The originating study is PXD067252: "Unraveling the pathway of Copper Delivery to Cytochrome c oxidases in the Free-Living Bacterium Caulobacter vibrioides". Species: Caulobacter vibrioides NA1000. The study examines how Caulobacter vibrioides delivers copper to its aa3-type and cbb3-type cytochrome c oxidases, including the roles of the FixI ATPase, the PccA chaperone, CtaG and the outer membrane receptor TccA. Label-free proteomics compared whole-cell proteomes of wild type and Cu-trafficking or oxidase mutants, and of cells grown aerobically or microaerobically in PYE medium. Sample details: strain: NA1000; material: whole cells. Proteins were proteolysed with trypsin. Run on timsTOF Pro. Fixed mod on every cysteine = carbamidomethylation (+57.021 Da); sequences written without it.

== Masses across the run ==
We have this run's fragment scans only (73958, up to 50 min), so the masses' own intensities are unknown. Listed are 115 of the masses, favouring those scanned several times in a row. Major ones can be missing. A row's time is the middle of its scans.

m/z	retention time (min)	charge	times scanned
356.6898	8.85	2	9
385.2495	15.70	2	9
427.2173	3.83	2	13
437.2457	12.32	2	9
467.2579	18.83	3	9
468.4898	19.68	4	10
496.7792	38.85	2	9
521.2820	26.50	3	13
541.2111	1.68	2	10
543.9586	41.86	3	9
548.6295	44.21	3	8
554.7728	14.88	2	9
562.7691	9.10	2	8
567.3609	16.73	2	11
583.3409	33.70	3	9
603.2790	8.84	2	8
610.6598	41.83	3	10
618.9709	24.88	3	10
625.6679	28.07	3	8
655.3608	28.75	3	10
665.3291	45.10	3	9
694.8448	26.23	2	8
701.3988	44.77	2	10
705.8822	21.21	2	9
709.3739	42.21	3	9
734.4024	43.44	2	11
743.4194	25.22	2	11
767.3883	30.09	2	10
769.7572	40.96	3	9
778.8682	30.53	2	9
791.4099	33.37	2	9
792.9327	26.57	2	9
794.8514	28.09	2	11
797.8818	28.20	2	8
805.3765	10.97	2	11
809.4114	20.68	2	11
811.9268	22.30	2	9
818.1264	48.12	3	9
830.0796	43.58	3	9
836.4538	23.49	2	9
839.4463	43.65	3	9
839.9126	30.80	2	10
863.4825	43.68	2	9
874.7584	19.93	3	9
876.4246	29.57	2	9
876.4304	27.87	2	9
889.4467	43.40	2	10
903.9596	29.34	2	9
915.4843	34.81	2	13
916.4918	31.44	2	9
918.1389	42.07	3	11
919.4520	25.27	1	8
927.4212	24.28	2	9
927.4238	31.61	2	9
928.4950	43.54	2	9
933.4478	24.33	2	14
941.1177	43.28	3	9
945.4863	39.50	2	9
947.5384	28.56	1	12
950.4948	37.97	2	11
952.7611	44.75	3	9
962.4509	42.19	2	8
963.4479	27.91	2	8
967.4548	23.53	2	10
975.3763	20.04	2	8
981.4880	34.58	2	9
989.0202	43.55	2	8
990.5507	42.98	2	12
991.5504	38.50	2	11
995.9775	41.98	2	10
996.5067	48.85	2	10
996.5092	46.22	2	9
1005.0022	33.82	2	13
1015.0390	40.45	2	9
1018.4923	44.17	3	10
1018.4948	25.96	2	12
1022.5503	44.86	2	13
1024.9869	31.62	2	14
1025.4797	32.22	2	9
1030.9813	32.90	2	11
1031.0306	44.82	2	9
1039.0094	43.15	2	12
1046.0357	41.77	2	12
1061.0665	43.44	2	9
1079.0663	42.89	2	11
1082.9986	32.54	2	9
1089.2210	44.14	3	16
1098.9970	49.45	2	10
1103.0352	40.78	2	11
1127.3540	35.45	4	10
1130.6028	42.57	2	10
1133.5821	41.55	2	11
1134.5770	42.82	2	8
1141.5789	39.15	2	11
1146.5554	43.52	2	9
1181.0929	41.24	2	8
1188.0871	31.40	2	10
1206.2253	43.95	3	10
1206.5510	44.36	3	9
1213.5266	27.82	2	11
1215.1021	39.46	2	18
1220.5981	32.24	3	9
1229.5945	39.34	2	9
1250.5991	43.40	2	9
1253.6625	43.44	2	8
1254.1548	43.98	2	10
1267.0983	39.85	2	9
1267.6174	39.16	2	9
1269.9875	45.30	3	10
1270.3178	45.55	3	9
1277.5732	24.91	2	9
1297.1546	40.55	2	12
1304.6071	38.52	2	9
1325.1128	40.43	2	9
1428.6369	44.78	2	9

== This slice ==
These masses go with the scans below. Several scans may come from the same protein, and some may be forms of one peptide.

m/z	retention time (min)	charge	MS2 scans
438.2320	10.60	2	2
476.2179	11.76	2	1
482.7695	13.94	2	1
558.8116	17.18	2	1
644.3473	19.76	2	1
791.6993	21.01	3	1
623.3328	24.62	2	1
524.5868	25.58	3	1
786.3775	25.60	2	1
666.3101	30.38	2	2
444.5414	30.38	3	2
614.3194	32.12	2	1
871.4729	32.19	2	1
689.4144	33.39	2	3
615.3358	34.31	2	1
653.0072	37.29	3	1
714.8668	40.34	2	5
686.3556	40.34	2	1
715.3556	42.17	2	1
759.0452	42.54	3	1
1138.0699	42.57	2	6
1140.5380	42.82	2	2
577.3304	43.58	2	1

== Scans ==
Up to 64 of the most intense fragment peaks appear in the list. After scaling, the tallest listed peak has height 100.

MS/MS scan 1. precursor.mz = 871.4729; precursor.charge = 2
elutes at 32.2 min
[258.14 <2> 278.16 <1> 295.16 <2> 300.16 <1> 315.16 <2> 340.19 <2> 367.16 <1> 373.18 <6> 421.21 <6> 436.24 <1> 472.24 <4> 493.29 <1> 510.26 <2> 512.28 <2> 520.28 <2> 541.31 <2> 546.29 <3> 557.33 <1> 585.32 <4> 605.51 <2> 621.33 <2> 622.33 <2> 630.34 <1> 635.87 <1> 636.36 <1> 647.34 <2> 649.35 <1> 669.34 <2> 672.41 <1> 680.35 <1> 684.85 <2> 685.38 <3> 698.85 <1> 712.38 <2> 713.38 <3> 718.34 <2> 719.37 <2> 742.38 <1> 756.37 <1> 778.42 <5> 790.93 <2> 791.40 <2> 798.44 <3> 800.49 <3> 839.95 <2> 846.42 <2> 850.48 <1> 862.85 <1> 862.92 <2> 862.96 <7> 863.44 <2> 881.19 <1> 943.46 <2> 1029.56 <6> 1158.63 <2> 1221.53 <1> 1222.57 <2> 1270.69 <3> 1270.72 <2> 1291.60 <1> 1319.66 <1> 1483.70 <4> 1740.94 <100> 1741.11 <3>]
Sequence: SVADVLQNDPTVRVTK
Confidence in the match: 99%
Source protein: TonB-dependent receptor (CCNA_03023, A0A0H3CAJ6)
Annotated peaks:
258.14  b3
373.18  b4
472.24  b5
557.33  a6
585.32  b6
635.87  y11++
685.38  y12++
713.38  b7
778.42  y14++
798.44  b15++
800.49  y7
862.96  parent-NH3++
1029.56  y9
1270.72  y11

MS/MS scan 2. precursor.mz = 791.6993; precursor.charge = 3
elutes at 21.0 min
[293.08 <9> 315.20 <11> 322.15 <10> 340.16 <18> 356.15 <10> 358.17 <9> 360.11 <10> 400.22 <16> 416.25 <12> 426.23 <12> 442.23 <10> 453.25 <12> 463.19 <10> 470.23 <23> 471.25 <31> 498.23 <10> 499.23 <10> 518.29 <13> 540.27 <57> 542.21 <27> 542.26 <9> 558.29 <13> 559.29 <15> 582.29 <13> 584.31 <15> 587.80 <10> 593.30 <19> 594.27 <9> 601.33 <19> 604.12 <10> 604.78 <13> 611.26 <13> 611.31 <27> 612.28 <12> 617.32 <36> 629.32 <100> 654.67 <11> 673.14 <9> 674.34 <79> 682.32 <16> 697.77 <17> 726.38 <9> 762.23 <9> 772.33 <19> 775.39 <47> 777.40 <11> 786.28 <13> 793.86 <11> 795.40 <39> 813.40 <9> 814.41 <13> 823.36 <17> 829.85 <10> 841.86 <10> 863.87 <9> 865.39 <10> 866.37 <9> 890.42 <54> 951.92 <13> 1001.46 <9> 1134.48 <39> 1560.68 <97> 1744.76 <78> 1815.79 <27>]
Sequence: LSAQASAPSPSGNADEDTGGGSTAPK
Confidence in the match: 99%
Source protein: ATP synthase protein I (CCNA_00374, A0A0H3C5Q8)
Annotated peaks:
315.20  y3
358.17  int(SAQA)
400.22  b4
416.25  y4
453.25  b5-H2O
471.25  b5
540.27  b6-H2O
558.29  b6
594.27  y13-H2O++
601.33  a7
611.31  b7-H2O
617.32  y7
629.32  b7
674.34  y8
726.38  b8
772.33  y17-NH3++
775.39  y9
795.40  b9-H2O
813.40  b9
863.87  y19-H2O++
890.42  y10
951.92  y21++
1001.46  y11-H2O
1134.48  y12
1560.68  y17
1744.76  y19
1815.79  y20

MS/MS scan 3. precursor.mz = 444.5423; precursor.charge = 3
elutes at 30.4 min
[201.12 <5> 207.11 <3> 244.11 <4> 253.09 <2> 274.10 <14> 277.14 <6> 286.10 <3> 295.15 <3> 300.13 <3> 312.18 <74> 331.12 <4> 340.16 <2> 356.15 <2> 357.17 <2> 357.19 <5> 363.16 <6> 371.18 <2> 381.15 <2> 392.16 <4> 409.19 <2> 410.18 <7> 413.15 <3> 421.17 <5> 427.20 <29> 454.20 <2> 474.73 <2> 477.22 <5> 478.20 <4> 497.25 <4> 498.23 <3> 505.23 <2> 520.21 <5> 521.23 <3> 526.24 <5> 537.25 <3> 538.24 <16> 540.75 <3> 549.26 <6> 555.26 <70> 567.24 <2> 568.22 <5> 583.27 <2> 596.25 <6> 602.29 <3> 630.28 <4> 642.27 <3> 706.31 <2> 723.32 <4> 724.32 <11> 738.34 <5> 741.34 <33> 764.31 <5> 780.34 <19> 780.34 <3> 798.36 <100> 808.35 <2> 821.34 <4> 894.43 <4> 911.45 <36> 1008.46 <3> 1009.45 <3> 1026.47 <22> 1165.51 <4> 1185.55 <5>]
Sequence: FSADLGWQDHR
Confidence in the match: 99%
Source protein: TonB-dependent receptor (CCNA_03023, A0A0H3CAJ6)
Annotated peaks:
207.11  a2
244.11  int(GW)
253.09  int(DH)
274.10  int(SAD)
295.15  y2-NH3
312.18  y2
357.19  int(LGW)
371.18  y5++
409.19  y3-H2O
410.18  y3-NH3
421.17  b4
427.20  y3
505.23  y8-NH3++
537.25  y4-H2O
538.24  y4-NH3
540.75  y9-NH3++
549.26  y9++
555.26  y4
724.32  y5-NH3
741.34  y5
780.34  y6-H2O
798.36  y6
894.43  y7-NH3
911.45  y7
1008.46  y8-H2O
1009.45  y8-NH3
1026.47  y8

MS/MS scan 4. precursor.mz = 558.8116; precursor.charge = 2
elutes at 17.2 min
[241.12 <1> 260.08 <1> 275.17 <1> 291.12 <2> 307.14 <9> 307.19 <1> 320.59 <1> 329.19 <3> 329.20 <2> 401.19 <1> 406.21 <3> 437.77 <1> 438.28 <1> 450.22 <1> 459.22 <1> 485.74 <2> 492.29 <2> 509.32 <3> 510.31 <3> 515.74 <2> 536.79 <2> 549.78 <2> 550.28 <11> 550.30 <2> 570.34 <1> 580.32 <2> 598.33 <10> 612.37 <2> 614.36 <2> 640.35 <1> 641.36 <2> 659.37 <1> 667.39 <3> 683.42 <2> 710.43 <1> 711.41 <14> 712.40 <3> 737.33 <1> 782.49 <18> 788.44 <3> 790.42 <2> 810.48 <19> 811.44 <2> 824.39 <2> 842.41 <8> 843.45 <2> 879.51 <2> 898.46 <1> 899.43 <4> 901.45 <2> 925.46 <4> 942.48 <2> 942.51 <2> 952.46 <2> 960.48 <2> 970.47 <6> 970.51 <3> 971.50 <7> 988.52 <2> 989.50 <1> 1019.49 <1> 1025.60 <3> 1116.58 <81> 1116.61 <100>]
Sequence: ATRPATLVCK
Confidence in the match: 99%
Source protein: Glycosyltransferase (CCNA_01068, A0A0H3C787)
Annotated peaks:
307.14  y2
329.20  b3
406.21  y3
550.30  parent-NH3++
580.32  b6-H2O
598.33  b6
683.42  a7
711.41  b7
782.49  a8
788.44  y7
810.48  b8
942.51  a9
970.51  b9
1116.61  parent
Probable co-eluting peptide: RPLAAMSDGAK [z=2] - y3 275.17, b4 438.28, b5 509.32, b8 842.41, y10 960.48, b10 970.47

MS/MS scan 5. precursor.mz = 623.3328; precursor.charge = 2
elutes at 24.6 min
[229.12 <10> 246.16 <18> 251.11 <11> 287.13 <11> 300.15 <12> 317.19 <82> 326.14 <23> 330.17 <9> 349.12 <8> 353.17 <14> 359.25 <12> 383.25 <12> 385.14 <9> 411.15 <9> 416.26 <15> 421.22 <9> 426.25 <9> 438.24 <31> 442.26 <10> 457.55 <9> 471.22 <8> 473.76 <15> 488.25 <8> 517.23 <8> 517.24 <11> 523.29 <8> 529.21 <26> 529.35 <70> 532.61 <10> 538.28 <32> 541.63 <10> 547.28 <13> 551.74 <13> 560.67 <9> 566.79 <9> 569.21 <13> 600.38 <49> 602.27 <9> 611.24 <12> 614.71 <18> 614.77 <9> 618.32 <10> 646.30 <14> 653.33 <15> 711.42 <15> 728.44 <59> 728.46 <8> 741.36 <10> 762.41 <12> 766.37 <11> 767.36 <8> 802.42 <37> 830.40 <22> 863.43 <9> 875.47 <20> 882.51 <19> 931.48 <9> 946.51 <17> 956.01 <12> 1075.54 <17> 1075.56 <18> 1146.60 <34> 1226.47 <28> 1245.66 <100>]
Sequence: VAEAM(+15.99)QALVAAR
Confidence in the match: 99%
Source protein: Uncharacterized protein (CCNA_03325, A0A0H3CBB1)
Annotated peaks:
246.16  y2
300.15  b3
317.19  y3
416.26  y4
438.24  y8++
473.76  y9++
529.35  y5
538.28  y10++
600.38  y6
646.30  b6
711.42  y7-NH3
728.44  y7
830.40  b8
875.47  y8
882.51  y9-CH4SO
946.51  y9
1075.56  y10
1146.60  y11
1245.66  parent

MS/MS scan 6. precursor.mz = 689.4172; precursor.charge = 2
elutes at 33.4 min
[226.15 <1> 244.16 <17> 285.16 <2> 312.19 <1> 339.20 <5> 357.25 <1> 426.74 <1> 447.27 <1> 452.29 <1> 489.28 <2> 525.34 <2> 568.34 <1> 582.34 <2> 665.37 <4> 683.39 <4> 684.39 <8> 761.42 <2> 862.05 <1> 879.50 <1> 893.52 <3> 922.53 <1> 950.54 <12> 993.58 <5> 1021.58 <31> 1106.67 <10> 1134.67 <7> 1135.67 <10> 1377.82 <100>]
Sequence: GARPTVTPLGAIPK
Confidence in the match: 99%
Source protein: TonB-dependent receptor (CCNA_03023, A0A0H3CAJ6)
Annotated peaks:
244.16  y2
285.16  b3
312.19  int(TPL)
339.20  int(PLGA)
357.25  y3
447.27  b9++
452.29  int(PLGAI)
582.34  b6
665.37  b7-H2O
683.39  b7
893.52  b9
950.54  b10
993.58  a11
1021.58  b11
1106.67  a12
1134.67  b12
1135.67  b12 isotope
1377.82  parent

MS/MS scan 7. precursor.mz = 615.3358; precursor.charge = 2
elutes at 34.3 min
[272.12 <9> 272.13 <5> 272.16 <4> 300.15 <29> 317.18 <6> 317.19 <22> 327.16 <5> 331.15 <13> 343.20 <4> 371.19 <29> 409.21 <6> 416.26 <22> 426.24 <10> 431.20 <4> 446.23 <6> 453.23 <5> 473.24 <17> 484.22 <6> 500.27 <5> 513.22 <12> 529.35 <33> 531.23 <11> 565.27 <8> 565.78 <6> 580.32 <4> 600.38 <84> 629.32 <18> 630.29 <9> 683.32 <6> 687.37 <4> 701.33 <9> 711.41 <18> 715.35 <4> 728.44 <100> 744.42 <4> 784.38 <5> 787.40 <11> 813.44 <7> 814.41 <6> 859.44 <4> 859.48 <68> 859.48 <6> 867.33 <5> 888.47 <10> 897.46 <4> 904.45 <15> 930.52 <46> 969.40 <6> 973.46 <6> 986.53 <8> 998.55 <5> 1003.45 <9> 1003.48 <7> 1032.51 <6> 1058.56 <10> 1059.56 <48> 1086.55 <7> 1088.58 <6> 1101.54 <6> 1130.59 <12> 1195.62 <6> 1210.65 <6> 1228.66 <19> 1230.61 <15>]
Relative to scan 5, this peptide measures about 15.99 Da lighter. The peaks in common include that scan's b3, y3, y4, y5, y6 and y7. Shifted by that mass: that scan's b6 to 630.29, b8 to 814.41, y8 to 859.48, y9 to 930.52, y10 to 1059.56.
Sequence: VAEAMQALVAAR
Confidence in the match: 99%
Source protein: Uncharacterized protein (CCNA_03325, A0A0H3CBB1)
Annotated peaks:
272.12  int(AEA)
272.16  a3
300.15  b3
317.19  y3
331.15  int(AMQ)
343.20  a4
371.19  b4
416.26  y4
484.22  b5-H2O
529.35  y5
600.38  y6
630.29  b6
683.32  b7-H2O
701.33  b7
711.41  y7-NH3
728.44  y7
814.41  b8
859.48  y8
930.52  y9
1059.56  y10
1130.59  y11

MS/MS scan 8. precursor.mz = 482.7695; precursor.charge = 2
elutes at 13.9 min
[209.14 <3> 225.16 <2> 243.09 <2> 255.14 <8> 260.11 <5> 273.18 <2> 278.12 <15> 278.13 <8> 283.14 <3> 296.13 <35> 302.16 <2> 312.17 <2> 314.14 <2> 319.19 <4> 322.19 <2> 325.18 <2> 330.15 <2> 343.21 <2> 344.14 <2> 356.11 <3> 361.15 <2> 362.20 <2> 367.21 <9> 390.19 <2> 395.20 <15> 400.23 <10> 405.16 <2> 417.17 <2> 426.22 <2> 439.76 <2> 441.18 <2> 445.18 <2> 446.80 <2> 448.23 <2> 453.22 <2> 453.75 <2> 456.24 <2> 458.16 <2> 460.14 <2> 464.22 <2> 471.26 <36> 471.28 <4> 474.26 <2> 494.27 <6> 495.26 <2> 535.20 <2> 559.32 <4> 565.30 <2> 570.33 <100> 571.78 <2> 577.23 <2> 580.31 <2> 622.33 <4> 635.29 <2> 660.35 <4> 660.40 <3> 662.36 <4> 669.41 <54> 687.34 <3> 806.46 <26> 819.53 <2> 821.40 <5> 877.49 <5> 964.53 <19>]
Sequence: SAHVVAGAPR
Confidence in the match: 99%
Source protein: Glycosyltransferase (CCNA_01068, A0A0H3C787)
Annotated peaks:
255.14  y2-NH3
278.13  b3-H2O
296.13  b3
343.21  y3
367.21  a4
395.20  b4
400.23  y4
471.26  y5
474.26  parent-NH3++
494.27  b5
570.33  y6
622.33  b7
669.41  y7
806.46  y8
877.49  y9
964.53  parent

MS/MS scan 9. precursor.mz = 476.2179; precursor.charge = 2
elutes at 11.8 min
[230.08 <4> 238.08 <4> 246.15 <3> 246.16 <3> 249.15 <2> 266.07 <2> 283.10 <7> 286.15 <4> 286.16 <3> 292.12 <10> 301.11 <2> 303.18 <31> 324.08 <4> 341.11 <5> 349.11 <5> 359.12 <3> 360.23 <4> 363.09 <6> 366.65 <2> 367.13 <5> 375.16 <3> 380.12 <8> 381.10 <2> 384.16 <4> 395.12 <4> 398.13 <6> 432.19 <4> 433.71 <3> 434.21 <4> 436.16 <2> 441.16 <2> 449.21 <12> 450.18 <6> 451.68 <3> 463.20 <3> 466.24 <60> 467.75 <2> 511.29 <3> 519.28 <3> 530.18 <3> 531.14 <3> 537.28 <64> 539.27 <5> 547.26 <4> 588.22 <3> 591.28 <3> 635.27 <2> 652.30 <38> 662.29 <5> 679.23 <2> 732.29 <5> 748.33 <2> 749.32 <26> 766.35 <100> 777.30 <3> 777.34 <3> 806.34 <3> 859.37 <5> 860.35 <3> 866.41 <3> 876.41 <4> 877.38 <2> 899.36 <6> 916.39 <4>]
Sequence: GQNDAYGAR
Confidence in the match: 99%
Source protein: TonB-dependent receptor (CCNA_03023, A0A0H3CAJ6)
Annotated peaks:
230.08  int(ND)
246.16  y2
283.10  b3-NH3
286.15  y3-NH3
301.11  int(NDA)
303.18  y3
375.16  y7-NH3++
398.13  b4-NH3
449.21  y4-NH3
466.24  y4
537.28  y5
635.27  y6-NH3
652.30  y6
748.33  y7-H2O
749.32  y7-NH3
766.35  y7
777.30  b8
876.41  y8-H2O
877.38  y8-NH3

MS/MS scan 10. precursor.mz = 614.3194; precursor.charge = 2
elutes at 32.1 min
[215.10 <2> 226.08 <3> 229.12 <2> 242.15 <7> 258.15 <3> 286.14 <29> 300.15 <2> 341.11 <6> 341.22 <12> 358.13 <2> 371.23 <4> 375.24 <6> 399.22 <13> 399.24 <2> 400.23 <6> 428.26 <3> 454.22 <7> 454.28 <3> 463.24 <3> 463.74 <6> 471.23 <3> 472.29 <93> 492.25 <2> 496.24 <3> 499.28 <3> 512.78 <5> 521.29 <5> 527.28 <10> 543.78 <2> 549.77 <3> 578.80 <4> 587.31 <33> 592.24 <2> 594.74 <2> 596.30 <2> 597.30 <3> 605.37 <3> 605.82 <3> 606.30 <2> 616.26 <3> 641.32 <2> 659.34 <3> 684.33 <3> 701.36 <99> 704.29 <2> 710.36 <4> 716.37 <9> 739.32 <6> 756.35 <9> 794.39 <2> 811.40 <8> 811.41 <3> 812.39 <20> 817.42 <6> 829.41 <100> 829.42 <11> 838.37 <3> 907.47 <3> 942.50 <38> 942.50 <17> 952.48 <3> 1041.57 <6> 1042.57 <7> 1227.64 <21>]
Sequence: ADVLQNDPTVR
Confidence in the match: 99%
Source protein: TonB-dependent receptor (CCNA_03023, A0A0H3CAJ6)
Annotated peaks:
242.15  int(LQ)
258.15  a3
286.14  b3
341.22  int(VLQ)
371.23  a4
375.24  y3
399.22  b4
454.28  y4-H2O
463.24  y8-NH3++
472.29  y4
499.28  a5
512.78  y9-NH3++
521.29  y9++
527.28  b5
578.80  y10++
587.31  y5
641.32  b6
684.33  y6-NH3
701.36  y6
739.32  b7-NH3
756.35  b7
811.40  y7-H2O
812.39  y7-NH3
829.41  y7
942.50  y8
1041.57  y9
1042.57  y9 isotope

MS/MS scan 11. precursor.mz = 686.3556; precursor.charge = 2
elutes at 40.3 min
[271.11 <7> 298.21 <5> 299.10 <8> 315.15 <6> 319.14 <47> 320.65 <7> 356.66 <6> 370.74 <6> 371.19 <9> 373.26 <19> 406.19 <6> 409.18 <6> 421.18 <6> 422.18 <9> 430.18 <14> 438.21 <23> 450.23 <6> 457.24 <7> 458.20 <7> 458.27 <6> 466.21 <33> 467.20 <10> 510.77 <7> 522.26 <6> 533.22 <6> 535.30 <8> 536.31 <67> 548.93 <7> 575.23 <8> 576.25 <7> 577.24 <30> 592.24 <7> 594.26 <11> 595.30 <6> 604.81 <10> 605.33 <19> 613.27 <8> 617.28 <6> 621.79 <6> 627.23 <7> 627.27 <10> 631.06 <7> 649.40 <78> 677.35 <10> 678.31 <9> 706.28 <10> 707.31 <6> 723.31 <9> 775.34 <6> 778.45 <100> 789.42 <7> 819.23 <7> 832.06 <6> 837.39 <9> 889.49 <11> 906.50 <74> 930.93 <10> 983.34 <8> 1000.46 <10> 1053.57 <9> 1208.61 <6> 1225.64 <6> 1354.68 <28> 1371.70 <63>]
Sequence: FGNFQELYVVR
Confidence in the match: 99%
Source protein: TonB-dependent receptor (CCNA_03023, A0A0H3CAJ6)
Annotated peaks:
319.14  b3
371.19  int(QEL)
373.26  y3
406.19  int(ELY)
438.21  a4
466.21  b4
536.31  y4
576.25  b5-H2O
577.24  b5-NH3
594.26  b5
649.40  y5
677.35  parent-H2O++
706.28  b6-NH3
723.31  b6
778.45  y6
889.49  y7-NH3
906.50  y7
1053.57  y8
1371.70  parent

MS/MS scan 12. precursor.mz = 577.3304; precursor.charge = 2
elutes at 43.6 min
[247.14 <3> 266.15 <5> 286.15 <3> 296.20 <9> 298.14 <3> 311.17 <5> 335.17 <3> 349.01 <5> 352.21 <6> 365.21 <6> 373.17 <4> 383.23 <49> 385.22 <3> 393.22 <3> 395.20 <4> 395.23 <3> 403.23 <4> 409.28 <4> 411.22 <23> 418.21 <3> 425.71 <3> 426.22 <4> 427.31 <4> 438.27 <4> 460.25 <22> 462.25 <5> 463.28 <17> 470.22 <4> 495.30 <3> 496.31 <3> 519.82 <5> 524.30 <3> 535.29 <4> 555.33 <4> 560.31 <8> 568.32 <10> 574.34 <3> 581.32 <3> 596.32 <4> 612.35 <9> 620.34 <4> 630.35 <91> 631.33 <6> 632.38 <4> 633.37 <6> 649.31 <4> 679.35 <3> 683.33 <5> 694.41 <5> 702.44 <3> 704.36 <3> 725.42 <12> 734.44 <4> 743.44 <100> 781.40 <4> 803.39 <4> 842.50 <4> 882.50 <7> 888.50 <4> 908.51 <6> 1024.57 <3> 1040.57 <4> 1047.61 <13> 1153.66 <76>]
Sequence: DLT(-18.01)VLGLGLDR
Confidence in the match: 90%
Source protein: TonB-dependent receptor (CCNA_03023, A0A0H3CAJ6)
Annotated peaks:
296.20  int(LT(-18.01)V)
383.23  a4
385.22  y3-H2O
393.22  b4-H2O
403.23  y3
409.28  int(LT(-18.01)VL)
411.22  b4
460.25  y4
463.28  y9++
496.31  a5
519.82  y10++
524.30  b5
555.33  y5-H2O
568.32  parent-H2O++
581.32  b6
612.35  y6-H2O
630.35  y6
694.41  b7
725.42  y7-H2O
743.44  y7
842.50  y8
908.51  y9-NH3
1153.66  parent

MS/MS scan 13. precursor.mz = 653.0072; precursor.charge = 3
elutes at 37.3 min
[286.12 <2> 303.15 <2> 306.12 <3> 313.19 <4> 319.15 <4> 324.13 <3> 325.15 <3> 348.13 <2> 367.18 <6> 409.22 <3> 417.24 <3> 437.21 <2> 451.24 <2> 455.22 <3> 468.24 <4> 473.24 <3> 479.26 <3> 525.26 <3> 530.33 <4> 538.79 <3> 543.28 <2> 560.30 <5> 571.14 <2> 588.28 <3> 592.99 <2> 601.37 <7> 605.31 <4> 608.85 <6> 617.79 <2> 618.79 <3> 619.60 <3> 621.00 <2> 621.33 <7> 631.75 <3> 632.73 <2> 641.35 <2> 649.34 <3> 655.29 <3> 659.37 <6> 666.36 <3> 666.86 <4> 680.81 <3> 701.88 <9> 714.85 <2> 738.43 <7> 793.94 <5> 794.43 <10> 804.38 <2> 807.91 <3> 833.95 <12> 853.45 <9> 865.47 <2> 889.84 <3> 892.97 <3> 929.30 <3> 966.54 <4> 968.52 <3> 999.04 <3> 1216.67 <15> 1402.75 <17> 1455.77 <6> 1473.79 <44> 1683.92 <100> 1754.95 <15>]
Sequence: SDAPIAADHILDHALIER
Confidence in the match: 99%
Source protein: SalR-family ligand-binding transcriptional regulator (CCNA_02440, A0A0H3CAN1)
Annotated peaks:
324.13  int(ADH)
417.24  y3
437.21  int(ADHI)
468.24  int(PIAAD)
479.26  int(DHIL)
530.33  y4
601.37  y5
605.31  int(PIAADH)
608.85  y10++
666.36  y11++
666.86  y11++ isotope
701.88  y12++
738.43  y6
793.94  y14++
833.95  y15-NH3++
853.45  y7
966.54  y8
1216.67  y10
1402.75  y12
1455.77  y13-H2O
1473.79  y13
1683.92  y15
1754.95  y16

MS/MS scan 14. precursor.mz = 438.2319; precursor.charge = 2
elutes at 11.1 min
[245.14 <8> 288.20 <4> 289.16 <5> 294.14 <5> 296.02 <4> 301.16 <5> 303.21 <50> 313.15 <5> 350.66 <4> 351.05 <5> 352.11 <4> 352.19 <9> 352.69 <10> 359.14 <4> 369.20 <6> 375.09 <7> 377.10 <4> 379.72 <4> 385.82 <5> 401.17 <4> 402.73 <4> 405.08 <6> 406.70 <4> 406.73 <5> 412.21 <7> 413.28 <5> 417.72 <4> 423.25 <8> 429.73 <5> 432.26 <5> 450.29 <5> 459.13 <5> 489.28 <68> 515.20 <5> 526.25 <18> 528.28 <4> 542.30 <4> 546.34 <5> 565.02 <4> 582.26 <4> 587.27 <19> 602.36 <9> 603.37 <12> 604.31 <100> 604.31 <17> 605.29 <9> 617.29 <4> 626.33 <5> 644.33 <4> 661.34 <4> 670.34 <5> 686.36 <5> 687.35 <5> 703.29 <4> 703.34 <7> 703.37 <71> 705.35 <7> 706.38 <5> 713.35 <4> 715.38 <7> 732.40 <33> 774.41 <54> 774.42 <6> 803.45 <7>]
Sequence: TAVDGEKR
Confidence in the match: 99%
Source protein: TonB-dependent receptor (CCNA_03023, A0A0H3CAJ6)
Annotated peaks:
245.14  y4++
294.14  y5-NH3++
303.21  y2
352.19  y6++
401.17  int(VDGE)
489.28  y4
587.27  y5-NH3
604.31  y5
703.37  y6
774.41  y7

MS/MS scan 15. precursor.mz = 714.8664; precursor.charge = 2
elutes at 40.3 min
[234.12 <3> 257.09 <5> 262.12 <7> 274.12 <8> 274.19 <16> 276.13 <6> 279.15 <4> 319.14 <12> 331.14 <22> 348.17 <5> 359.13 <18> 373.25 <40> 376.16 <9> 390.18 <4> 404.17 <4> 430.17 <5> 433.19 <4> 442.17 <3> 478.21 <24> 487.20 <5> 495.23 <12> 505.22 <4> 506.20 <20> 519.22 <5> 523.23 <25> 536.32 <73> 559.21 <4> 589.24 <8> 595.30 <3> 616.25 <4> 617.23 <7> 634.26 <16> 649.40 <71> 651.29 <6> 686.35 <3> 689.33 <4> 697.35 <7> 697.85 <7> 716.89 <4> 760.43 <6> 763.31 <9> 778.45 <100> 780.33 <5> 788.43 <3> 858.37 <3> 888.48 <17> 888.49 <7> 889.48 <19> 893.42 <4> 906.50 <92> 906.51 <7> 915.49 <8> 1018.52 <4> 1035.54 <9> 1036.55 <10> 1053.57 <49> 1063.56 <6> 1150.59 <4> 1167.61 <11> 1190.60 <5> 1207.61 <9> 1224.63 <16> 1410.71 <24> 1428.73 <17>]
Compared with scan 11, the neutral mass is about 57.02 Da heavier. Recurring here: that scan's y3, y4, y5, y6, y7 and y8. Moved by the same mass: that scan's b3 to 376.16 (b4 here), b4 to 523.23 (b5 here), b5 to 651.29 (b6 here), b6 to 780.33 (b7 here).
Sequence: GFGNFQELYVVR
Confidence in the match: 99%
Source protein: TonB-dependent receptor (CCNA_03023, A0A0H3CAJ6)
Annotated peaks:
234.12  a3
262.12  b3
274.19  y2
276.13  int(FQ)
319.14  int(FGN)
348.17  a4
359.13  b4-NH3
373.25  y3
376.16  b4
390.18  int(NFQ)
495.23  a5
505.22  b5-H2O
506.20  b5-NH3
519.22  int(NFQE)
523.23  b5
536.32  y4
634.26  b6-NH3
649.40  y5
651.29  b6
686.35  y11++
760.43  y6-H2O
763.31  b7-NH3
778.45  y6
780.33  b7
888.49  y7-H2O
889.48  y7-NH3
893.42  b8
906.50  y7
1036.55  y8-NH3
1053.57  y8
1150.59  y9-NH3
1167.61  y9
1207.61  y10-NH3
1224.63  y10
1428.73  parent

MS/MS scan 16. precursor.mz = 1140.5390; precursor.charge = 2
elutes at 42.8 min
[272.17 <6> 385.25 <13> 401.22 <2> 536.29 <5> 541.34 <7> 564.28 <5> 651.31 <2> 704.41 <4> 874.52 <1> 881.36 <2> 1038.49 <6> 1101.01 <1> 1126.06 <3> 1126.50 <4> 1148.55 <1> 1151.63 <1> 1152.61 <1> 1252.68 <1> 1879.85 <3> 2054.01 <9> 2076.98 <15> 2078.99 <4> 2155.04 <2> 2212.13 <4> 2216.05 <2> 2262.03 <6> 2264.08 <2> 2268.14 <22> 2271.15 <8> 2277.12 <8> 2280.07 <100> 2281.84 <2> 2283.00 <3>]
Sequence: GFPVYSDDM(+15.99)TYNGLYGVLPR
Confidence in the match: 99%
Source protein: TonB-dependent receptor (CCNA_03023, A0A0H3CAJ6)
Annotated peaks:
272.17  y2
385.25  y3
401.22  b4
536.29  a5
541.34  y5
564.28  b5
651.31  b6
704.41  y6
874.52  y8
881.36  b8
1038.49  y18++
1151.63  y10
1252.68  y11
1879.85  y16
2280.07  parent

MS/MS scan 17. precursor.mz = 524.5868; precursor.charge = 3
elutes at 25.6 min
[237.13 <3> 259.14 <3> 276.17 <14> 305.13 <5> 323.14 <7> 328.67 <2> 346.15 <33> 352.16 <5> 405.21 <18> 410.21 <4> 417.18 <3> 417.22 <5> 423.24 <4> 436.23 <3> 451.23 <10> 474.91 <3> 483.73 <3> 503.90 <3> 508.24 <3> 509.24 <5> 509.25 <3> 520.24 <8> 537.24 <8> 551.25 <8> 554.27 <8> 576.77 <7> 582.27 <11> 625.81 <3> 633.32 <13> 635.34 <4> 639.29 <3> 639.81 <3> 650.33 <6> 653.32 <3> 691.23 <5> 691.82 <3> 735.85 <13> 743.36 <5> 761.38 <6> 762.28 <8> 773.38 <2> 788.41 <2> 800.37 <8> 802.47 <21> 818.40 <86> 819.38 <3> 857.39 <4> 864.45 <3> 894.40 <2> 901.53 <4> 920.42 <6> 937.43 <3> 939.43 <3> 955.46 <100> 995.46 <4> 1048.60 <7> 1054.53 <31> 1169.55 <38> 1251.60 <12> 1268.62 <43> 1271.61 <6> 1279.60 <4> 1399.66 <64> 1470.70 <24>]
Sequence: TAMVDVHGQLDETR
Confidence in the match: 99%
Source protein: Uncharacterized protein (CCNA_03325, A0A0H3CBB1)
Annotated peaks:
237.13  int(VH)
259.14  y2-NH3
276.17  y2
323.14  int(HGQ)
352.16  int(DVH)
405.21  y3
417.18  int(AMVD)
451.23  int(VDVH)
520.24  y4
576.77  y10-NH3++
625.81  y11-H2O++
633.32  y5
691.82  y12-NH3++
735.85  y13++
761.38  y6
818.40  y7
939.43  b9
955.46  y8
1054.53  y9
1169.55  y10
1251.60  y11-NH3
1268.62  y11
1399.66  y12
1470.70  y13

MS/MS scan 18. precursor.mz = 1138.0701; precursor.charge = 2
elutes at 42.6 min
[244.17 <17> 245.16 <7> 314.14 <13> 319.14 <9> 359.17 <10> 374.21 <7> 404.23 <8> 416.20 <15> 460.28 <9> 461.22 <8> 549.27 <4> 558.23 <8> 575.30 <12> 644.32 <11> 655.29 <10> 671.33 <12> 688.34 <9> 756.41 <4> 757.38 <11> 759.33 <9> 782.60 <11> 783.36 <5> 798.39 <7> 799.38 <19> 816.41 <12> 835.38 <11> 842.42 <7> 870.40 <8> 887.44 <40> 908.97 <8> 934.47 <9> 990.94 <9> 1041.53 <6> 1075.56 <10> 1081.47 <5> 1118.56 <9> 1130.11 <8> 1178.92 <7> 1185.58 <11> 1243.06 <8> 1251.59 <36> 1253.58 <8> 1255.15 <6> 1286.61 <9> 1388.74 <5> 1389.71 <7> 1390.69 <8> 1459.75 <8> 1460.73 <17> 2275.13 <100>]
Sequence: GANAFLNGAAPGGSGVGGAFNLMPK
Confidence in the match: 90%
Source protein: TonB-dependent receptor (CCNA_03023, A0A0H3CAJ6)
Annotated peaks:
244.17  y2
314.14  b4
461.22  b5
671.33  b7-NH3
688.34  b7
757.38  y17-NH3++
798.39  b9-H2O
799.38  b9-NH3
816.41  b9
842.42  y19-H2O++
870.40  b10-NH3
887.44  b10
934.47  y9
1041.53  b12
1185.58  b14
1388.74  y15
1459.75  y16
2275.13  parent

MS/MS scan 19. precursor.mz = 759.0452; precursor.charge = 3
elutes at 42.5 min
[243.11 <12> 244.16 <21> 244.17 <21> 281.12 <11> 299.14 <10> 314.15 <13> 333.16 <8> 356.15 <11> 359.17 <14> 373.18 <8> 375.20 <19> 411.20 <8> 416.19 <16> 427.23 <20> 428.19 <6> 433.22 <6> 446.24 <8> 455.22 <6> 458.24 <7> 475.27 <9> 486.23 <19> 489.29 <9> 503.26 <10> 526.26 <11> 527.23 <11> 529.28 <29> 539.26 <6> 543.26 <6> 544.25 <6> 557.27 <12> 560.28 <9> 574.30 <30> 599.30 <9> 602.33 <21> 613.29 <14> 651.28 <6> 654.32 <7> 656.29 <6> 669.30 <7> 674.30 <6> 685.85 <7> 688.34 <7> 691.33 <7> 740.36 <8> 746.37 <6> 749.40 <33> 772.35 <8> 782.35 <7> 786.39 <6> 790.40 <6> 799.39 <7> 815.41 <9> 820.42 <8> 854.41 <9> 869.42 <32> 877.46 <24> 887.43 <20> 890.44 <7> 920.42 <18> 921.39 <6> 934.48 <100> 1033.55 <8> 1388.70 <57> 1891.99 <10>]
The same neutral mass as scan 18, in a different charge state and at about the same time. The peaks in common include that scan's b4, b7, b10, y2 and y9.
Sequence: GANAFLNGAAPGGSGVGGAFNLMPK
Confidence in the match: 98%
Source protein: TonB-dependent receptor (CCNA_03023, A0A0H3CAJ6)
Annotated peaks:
243.11  b3
244.17  y2
299.14  int(PGGS)
314.15  b4
333.16  int(NAF)
356.15  int(PGGSG)
375.20  int(FLN)
446.24  int(NAFL)
455.22  int(PGGSGV)
557.27  b6-NH3
574.30  b6
602.33  y5
685.85  y15-H2O++
688.34  b7
749.40  y6
877.46  y8
887.43  b10
934.48  y9
1033.55  y10
1388.70  y15

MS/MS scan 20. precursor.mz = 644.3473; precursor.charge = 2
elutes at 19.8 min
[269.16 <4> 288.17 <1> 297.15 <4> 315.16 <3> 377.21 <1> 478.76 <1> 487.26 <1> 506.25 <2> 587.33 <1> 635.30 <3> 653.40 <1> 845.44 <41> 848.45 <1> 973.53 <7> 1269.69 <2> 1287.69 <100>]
Sequence: GGSLKPIEETTR
Confidence in the match: 99%
Source protein: Uncharacterized protein (CCNA_03325, A0A0H3CBB1)
Annotated peaks:
297.15  b4-H2O
315.16  b4
377.21  y3
478.76  y8-NH3++
506.25  y4
587.33  y10++
635.30  y5
653.40  b7
845.44  y7
973.53  y8
1287.69  parent

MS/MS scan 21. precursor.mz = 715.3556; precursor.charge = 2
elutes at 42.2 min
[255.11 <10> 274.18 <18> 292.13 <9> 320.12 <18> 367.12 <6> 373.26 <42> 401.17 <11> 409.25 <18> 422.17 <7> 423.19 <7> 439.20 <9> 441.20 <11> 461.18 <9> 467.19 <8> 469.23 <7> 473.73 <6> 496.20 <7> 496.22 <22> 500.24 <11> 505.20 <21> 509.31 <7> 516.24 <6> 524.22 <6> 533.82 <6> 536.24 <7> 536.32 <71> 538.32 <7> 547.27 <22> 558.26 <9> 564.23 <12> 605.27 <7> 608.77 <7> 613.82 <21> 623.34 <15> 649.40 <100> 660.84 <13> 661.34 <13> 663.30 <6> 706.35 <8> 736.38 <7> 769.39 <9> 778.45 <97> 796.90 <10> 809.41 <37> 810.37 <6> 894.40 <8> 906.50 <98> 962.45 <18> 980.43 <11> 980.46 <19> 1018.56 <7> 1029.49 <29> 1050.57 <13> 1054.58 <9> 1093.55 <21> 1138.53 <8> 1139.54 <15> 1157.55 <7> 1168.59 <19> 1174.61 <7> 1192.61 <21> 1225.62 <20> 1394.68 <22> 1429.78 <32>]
Compared with scan 15, the neutral mass is about 0.98 Da heavier. Shared peaks include scan 15's y2, y3, y4, y5, y6 and y7. Shifted by that mass: scan 15's b5 to 524.22, b8 to 894.40, y9 to 1168.59, y10 to 1225.62.
Sequence: GFGN(+0.98)FQELYVVR
Confidence in the match: 95%
Source protein: TonB-dependent receptor (CCNA_03023, A0A0H3CAJ6)
Annotated peaks:
274.18  y2
320.12  int(FGN(+0.98))
373.26  y3
467.19  int(FGN(+0.98)F)
496.22  a5
524.22  b5
536.32  y4
649.40  y5
706.35  parent-H2O++
778.45  y6
894.40  b8
906.50  y7
1138.53  b10-H2O
1168.59  y9
1225.62  y10

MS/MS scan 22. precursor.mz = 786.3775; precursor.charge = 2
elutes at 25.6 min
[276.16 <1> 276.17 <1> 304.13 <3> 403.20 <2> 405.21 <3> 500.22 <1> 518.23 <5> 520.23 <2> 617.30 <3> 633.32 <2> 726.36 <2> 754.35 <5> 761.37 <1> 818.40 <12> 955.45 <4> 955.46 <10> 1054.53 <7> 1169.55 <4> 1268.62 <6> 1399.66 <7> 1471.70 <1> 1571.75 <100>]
Same neutral mass as scan 17, at another charge and at about the same time. Recurring here: scan 17's y5, y6, y7, y8, y9, y10, y11 and y12.
Sequence: TAMVDVHGQLDETR
Confidence in the match: 99%
Source protein: Uncharacterized protein (CCNA_03325, A0A0H3CBB1)
Annotated peaks:
276.17  y2
304.13  b3
403.20  b4
405.21  y3
500.22  b5-H2O
518.23  b5
520.23  y4
617.30  b6
633.32  y5
726.36  a7
754.35  b7
761.37  y6
818.40  y7
955.46  y8
1054.53  y9
1169.55  y10
1268.62  y11
1399.66  y12
1571.75  parent

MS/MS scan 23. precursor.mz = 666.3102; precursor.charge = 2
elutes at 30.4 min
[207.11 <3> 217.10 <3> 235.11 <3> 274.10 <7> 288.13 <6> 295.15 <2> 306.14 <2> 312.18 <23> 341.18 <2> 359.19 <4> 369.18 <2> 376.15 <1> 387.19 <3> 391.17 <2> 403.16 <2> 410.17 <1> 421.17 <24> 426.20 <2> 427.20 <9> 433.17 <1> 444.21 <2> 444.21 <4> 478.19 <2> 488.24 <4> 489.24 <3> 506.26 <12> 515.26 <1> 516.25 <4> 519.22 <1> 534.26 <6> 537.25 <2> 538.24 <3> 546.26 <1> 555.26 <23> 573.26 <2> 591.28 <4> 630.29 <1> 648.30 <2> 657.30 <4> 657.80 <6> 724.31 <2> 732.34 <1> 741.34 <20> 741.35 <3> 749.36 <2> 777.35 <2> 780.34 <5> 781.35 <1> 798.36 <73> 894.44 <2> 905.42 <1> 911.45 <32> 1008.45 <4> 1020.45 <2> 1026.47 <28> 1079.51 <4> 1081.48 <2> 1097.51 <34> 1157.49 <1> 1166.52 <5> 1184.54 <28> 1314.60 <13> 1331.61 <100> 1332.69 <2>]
Same neutral mass as scan 3, at another charge and at about the same time. Recurring here: scan 3's b4, y2, y3, y4, y5, y6, y7 and y8.
Sequence: FSADLGWQDHR
Confidence in the match: 99%
Source protein: TonB-dependent receptor (CCNA_03023, A0A0H3CAJ6)
Annotated peaks:
207.11  a2
217.10  b2-H2O
235.11  b2
274.10  int(SAD)
288.13  b3-H2O
295.15  y2-NH3
306.14  b3
312.18  y2
387.19  int(SADL)
391.17  y6-NH3++
403.16  b4-H2O
410.17  y3-NH3
421.17  b4
427.20  y3
506.26  a5
516.25  b5-H2O
534.26  b5
537.25  y4-H2O
538.24  y4-NH3
555.26  y4
573.26  b6-H2O
591.28  b6
657.30  parent-H2O++
657.80  parent-H2O++ isotope
724.31  y5-NH3
741.34  y5
749.36  a7
777.35  b7
798.36  y6
905.42  b8
911.45  y7
1020.45  b9
1026.47  y8
1079.51  y9-H2O
1097.51  y9
1157.49  b10
1166.52  y10-H2O
1184.54  y10
1331.61  parent

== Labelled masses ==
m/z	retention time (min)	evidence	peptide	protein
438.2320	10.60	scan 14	TAVDGEKR	TonB-dependent receptor (A0A0H3CAJ6)
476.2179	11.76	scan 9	GQNDAYGAR	TonB-dependent receptor (A0A0H3CAJ6)
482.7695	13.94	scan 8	SAHVVAGAPR	Glycosyltransferase (A0A0H3C787)
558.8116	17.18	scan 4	ATRPATLVCK	Glycosyltransferase (A0A0H3C787)
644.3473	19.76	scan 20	GGSLKPIEETTR	Uncharacterized protein (A0A0H3CBB1)
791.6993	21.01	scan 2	LSAQASAPSPSGNADEDTGGGSTAPK	ATP synthase protein I (A0A0H3C5Q8)
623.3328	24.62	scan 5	VAEAM(+15.99)QALVAAR	Uncharacterized protein (A0A0H3CBB1)
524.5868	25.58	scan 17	TAMVDVHGQLDETR	Uncharacterized protein (A0A0H3CBB1)
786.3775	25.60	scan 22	TAMVDVHGQLDETR	Uncharacterized protein (A0A0H3CBB1)
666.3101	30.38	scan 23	FSADLGWQDHR	TonB-dependent receptor (A0A0H3CAJ6)
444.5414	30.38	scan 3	FSADLGWQDHR	TonB-dependent receptor (A0A0H3CAJ6)
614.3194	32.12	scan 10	ADVLQNDPTVR	TonB-dependent receptor (A0A0H3CAJ6)
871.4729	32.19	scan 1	SVADVLQNDPTVRVTK	TonB-dependent receptor (A0A0H3CAJ6)
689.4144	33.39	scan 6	GARPTVTPLGAIPK	TonB-dependent receptor (A0A0H3CAJ6)
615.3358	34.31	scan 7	VAEAMQALVAAR	Uncharacterized protein (A0A0H3CBB1)
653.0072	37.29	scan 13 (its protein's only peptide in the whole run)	SDAPIAADHILDHALIER	SalR-family ligand-binding transcriptional regulator (A0A0H3CAN1) (rests on one peptide)
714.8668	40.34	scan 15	GFGNFQELYVVR	TonB-dependent receptor (A0A0H3CAJ6)
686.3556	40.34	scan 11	FGNFQELYVVR	TonB-dependent receptor (A0A0H3CAJ6)
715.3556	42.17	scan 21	GFGN(+0.98)FQELYVVR	TonB-dependent receptor (A0A0H3CAJ6)
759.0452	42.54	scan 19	GANAFLNGAAPGGSGVGGAFNLMPK	TonB-dependent receptor (A0A0H3CAJ6)
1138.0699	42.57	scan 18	GANAFLNGAAPGGSGVGGAFNLMPK	TonB-dependent receptor (A0A0H3CAJ6)
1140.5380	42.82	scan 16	GFPVYSDDM(+15.99)TYNGLYGVLPR	TonB-dependent receptor (A0A0H3CAJ6)
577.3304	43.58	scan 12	DLT(-18.01)VLGLGLDR	TonB-dependent receptor (A0A0H3CAJ6)

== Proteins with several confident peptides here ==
- Scans 1, 3, 6, 9, 10, 11, 12, 14, 15, 16, 18, 19, 21 and 23: 11 peptides of TonB-dependent receptor (CCNA_03023, A0A0H3CAJ6). These scans cover residues 89-136, 152-176, 207-215, 225-243, 250-260 and 263-276 of its 721 residues.
- Scans 4 and 8: 2 peptides of Glycosyltransferase (CCNA_01068, A0A0H3C787). These scans cover residues 19-28 and 259-268 of its 429 residues.
- Scans 5, 7, 17, 20 and 22: 3 peptides of Uncharacterized protein (CCNA_03325, A0A0H3CBB1). These scans cover residues 56-81 and 91-102 of its 108 residues.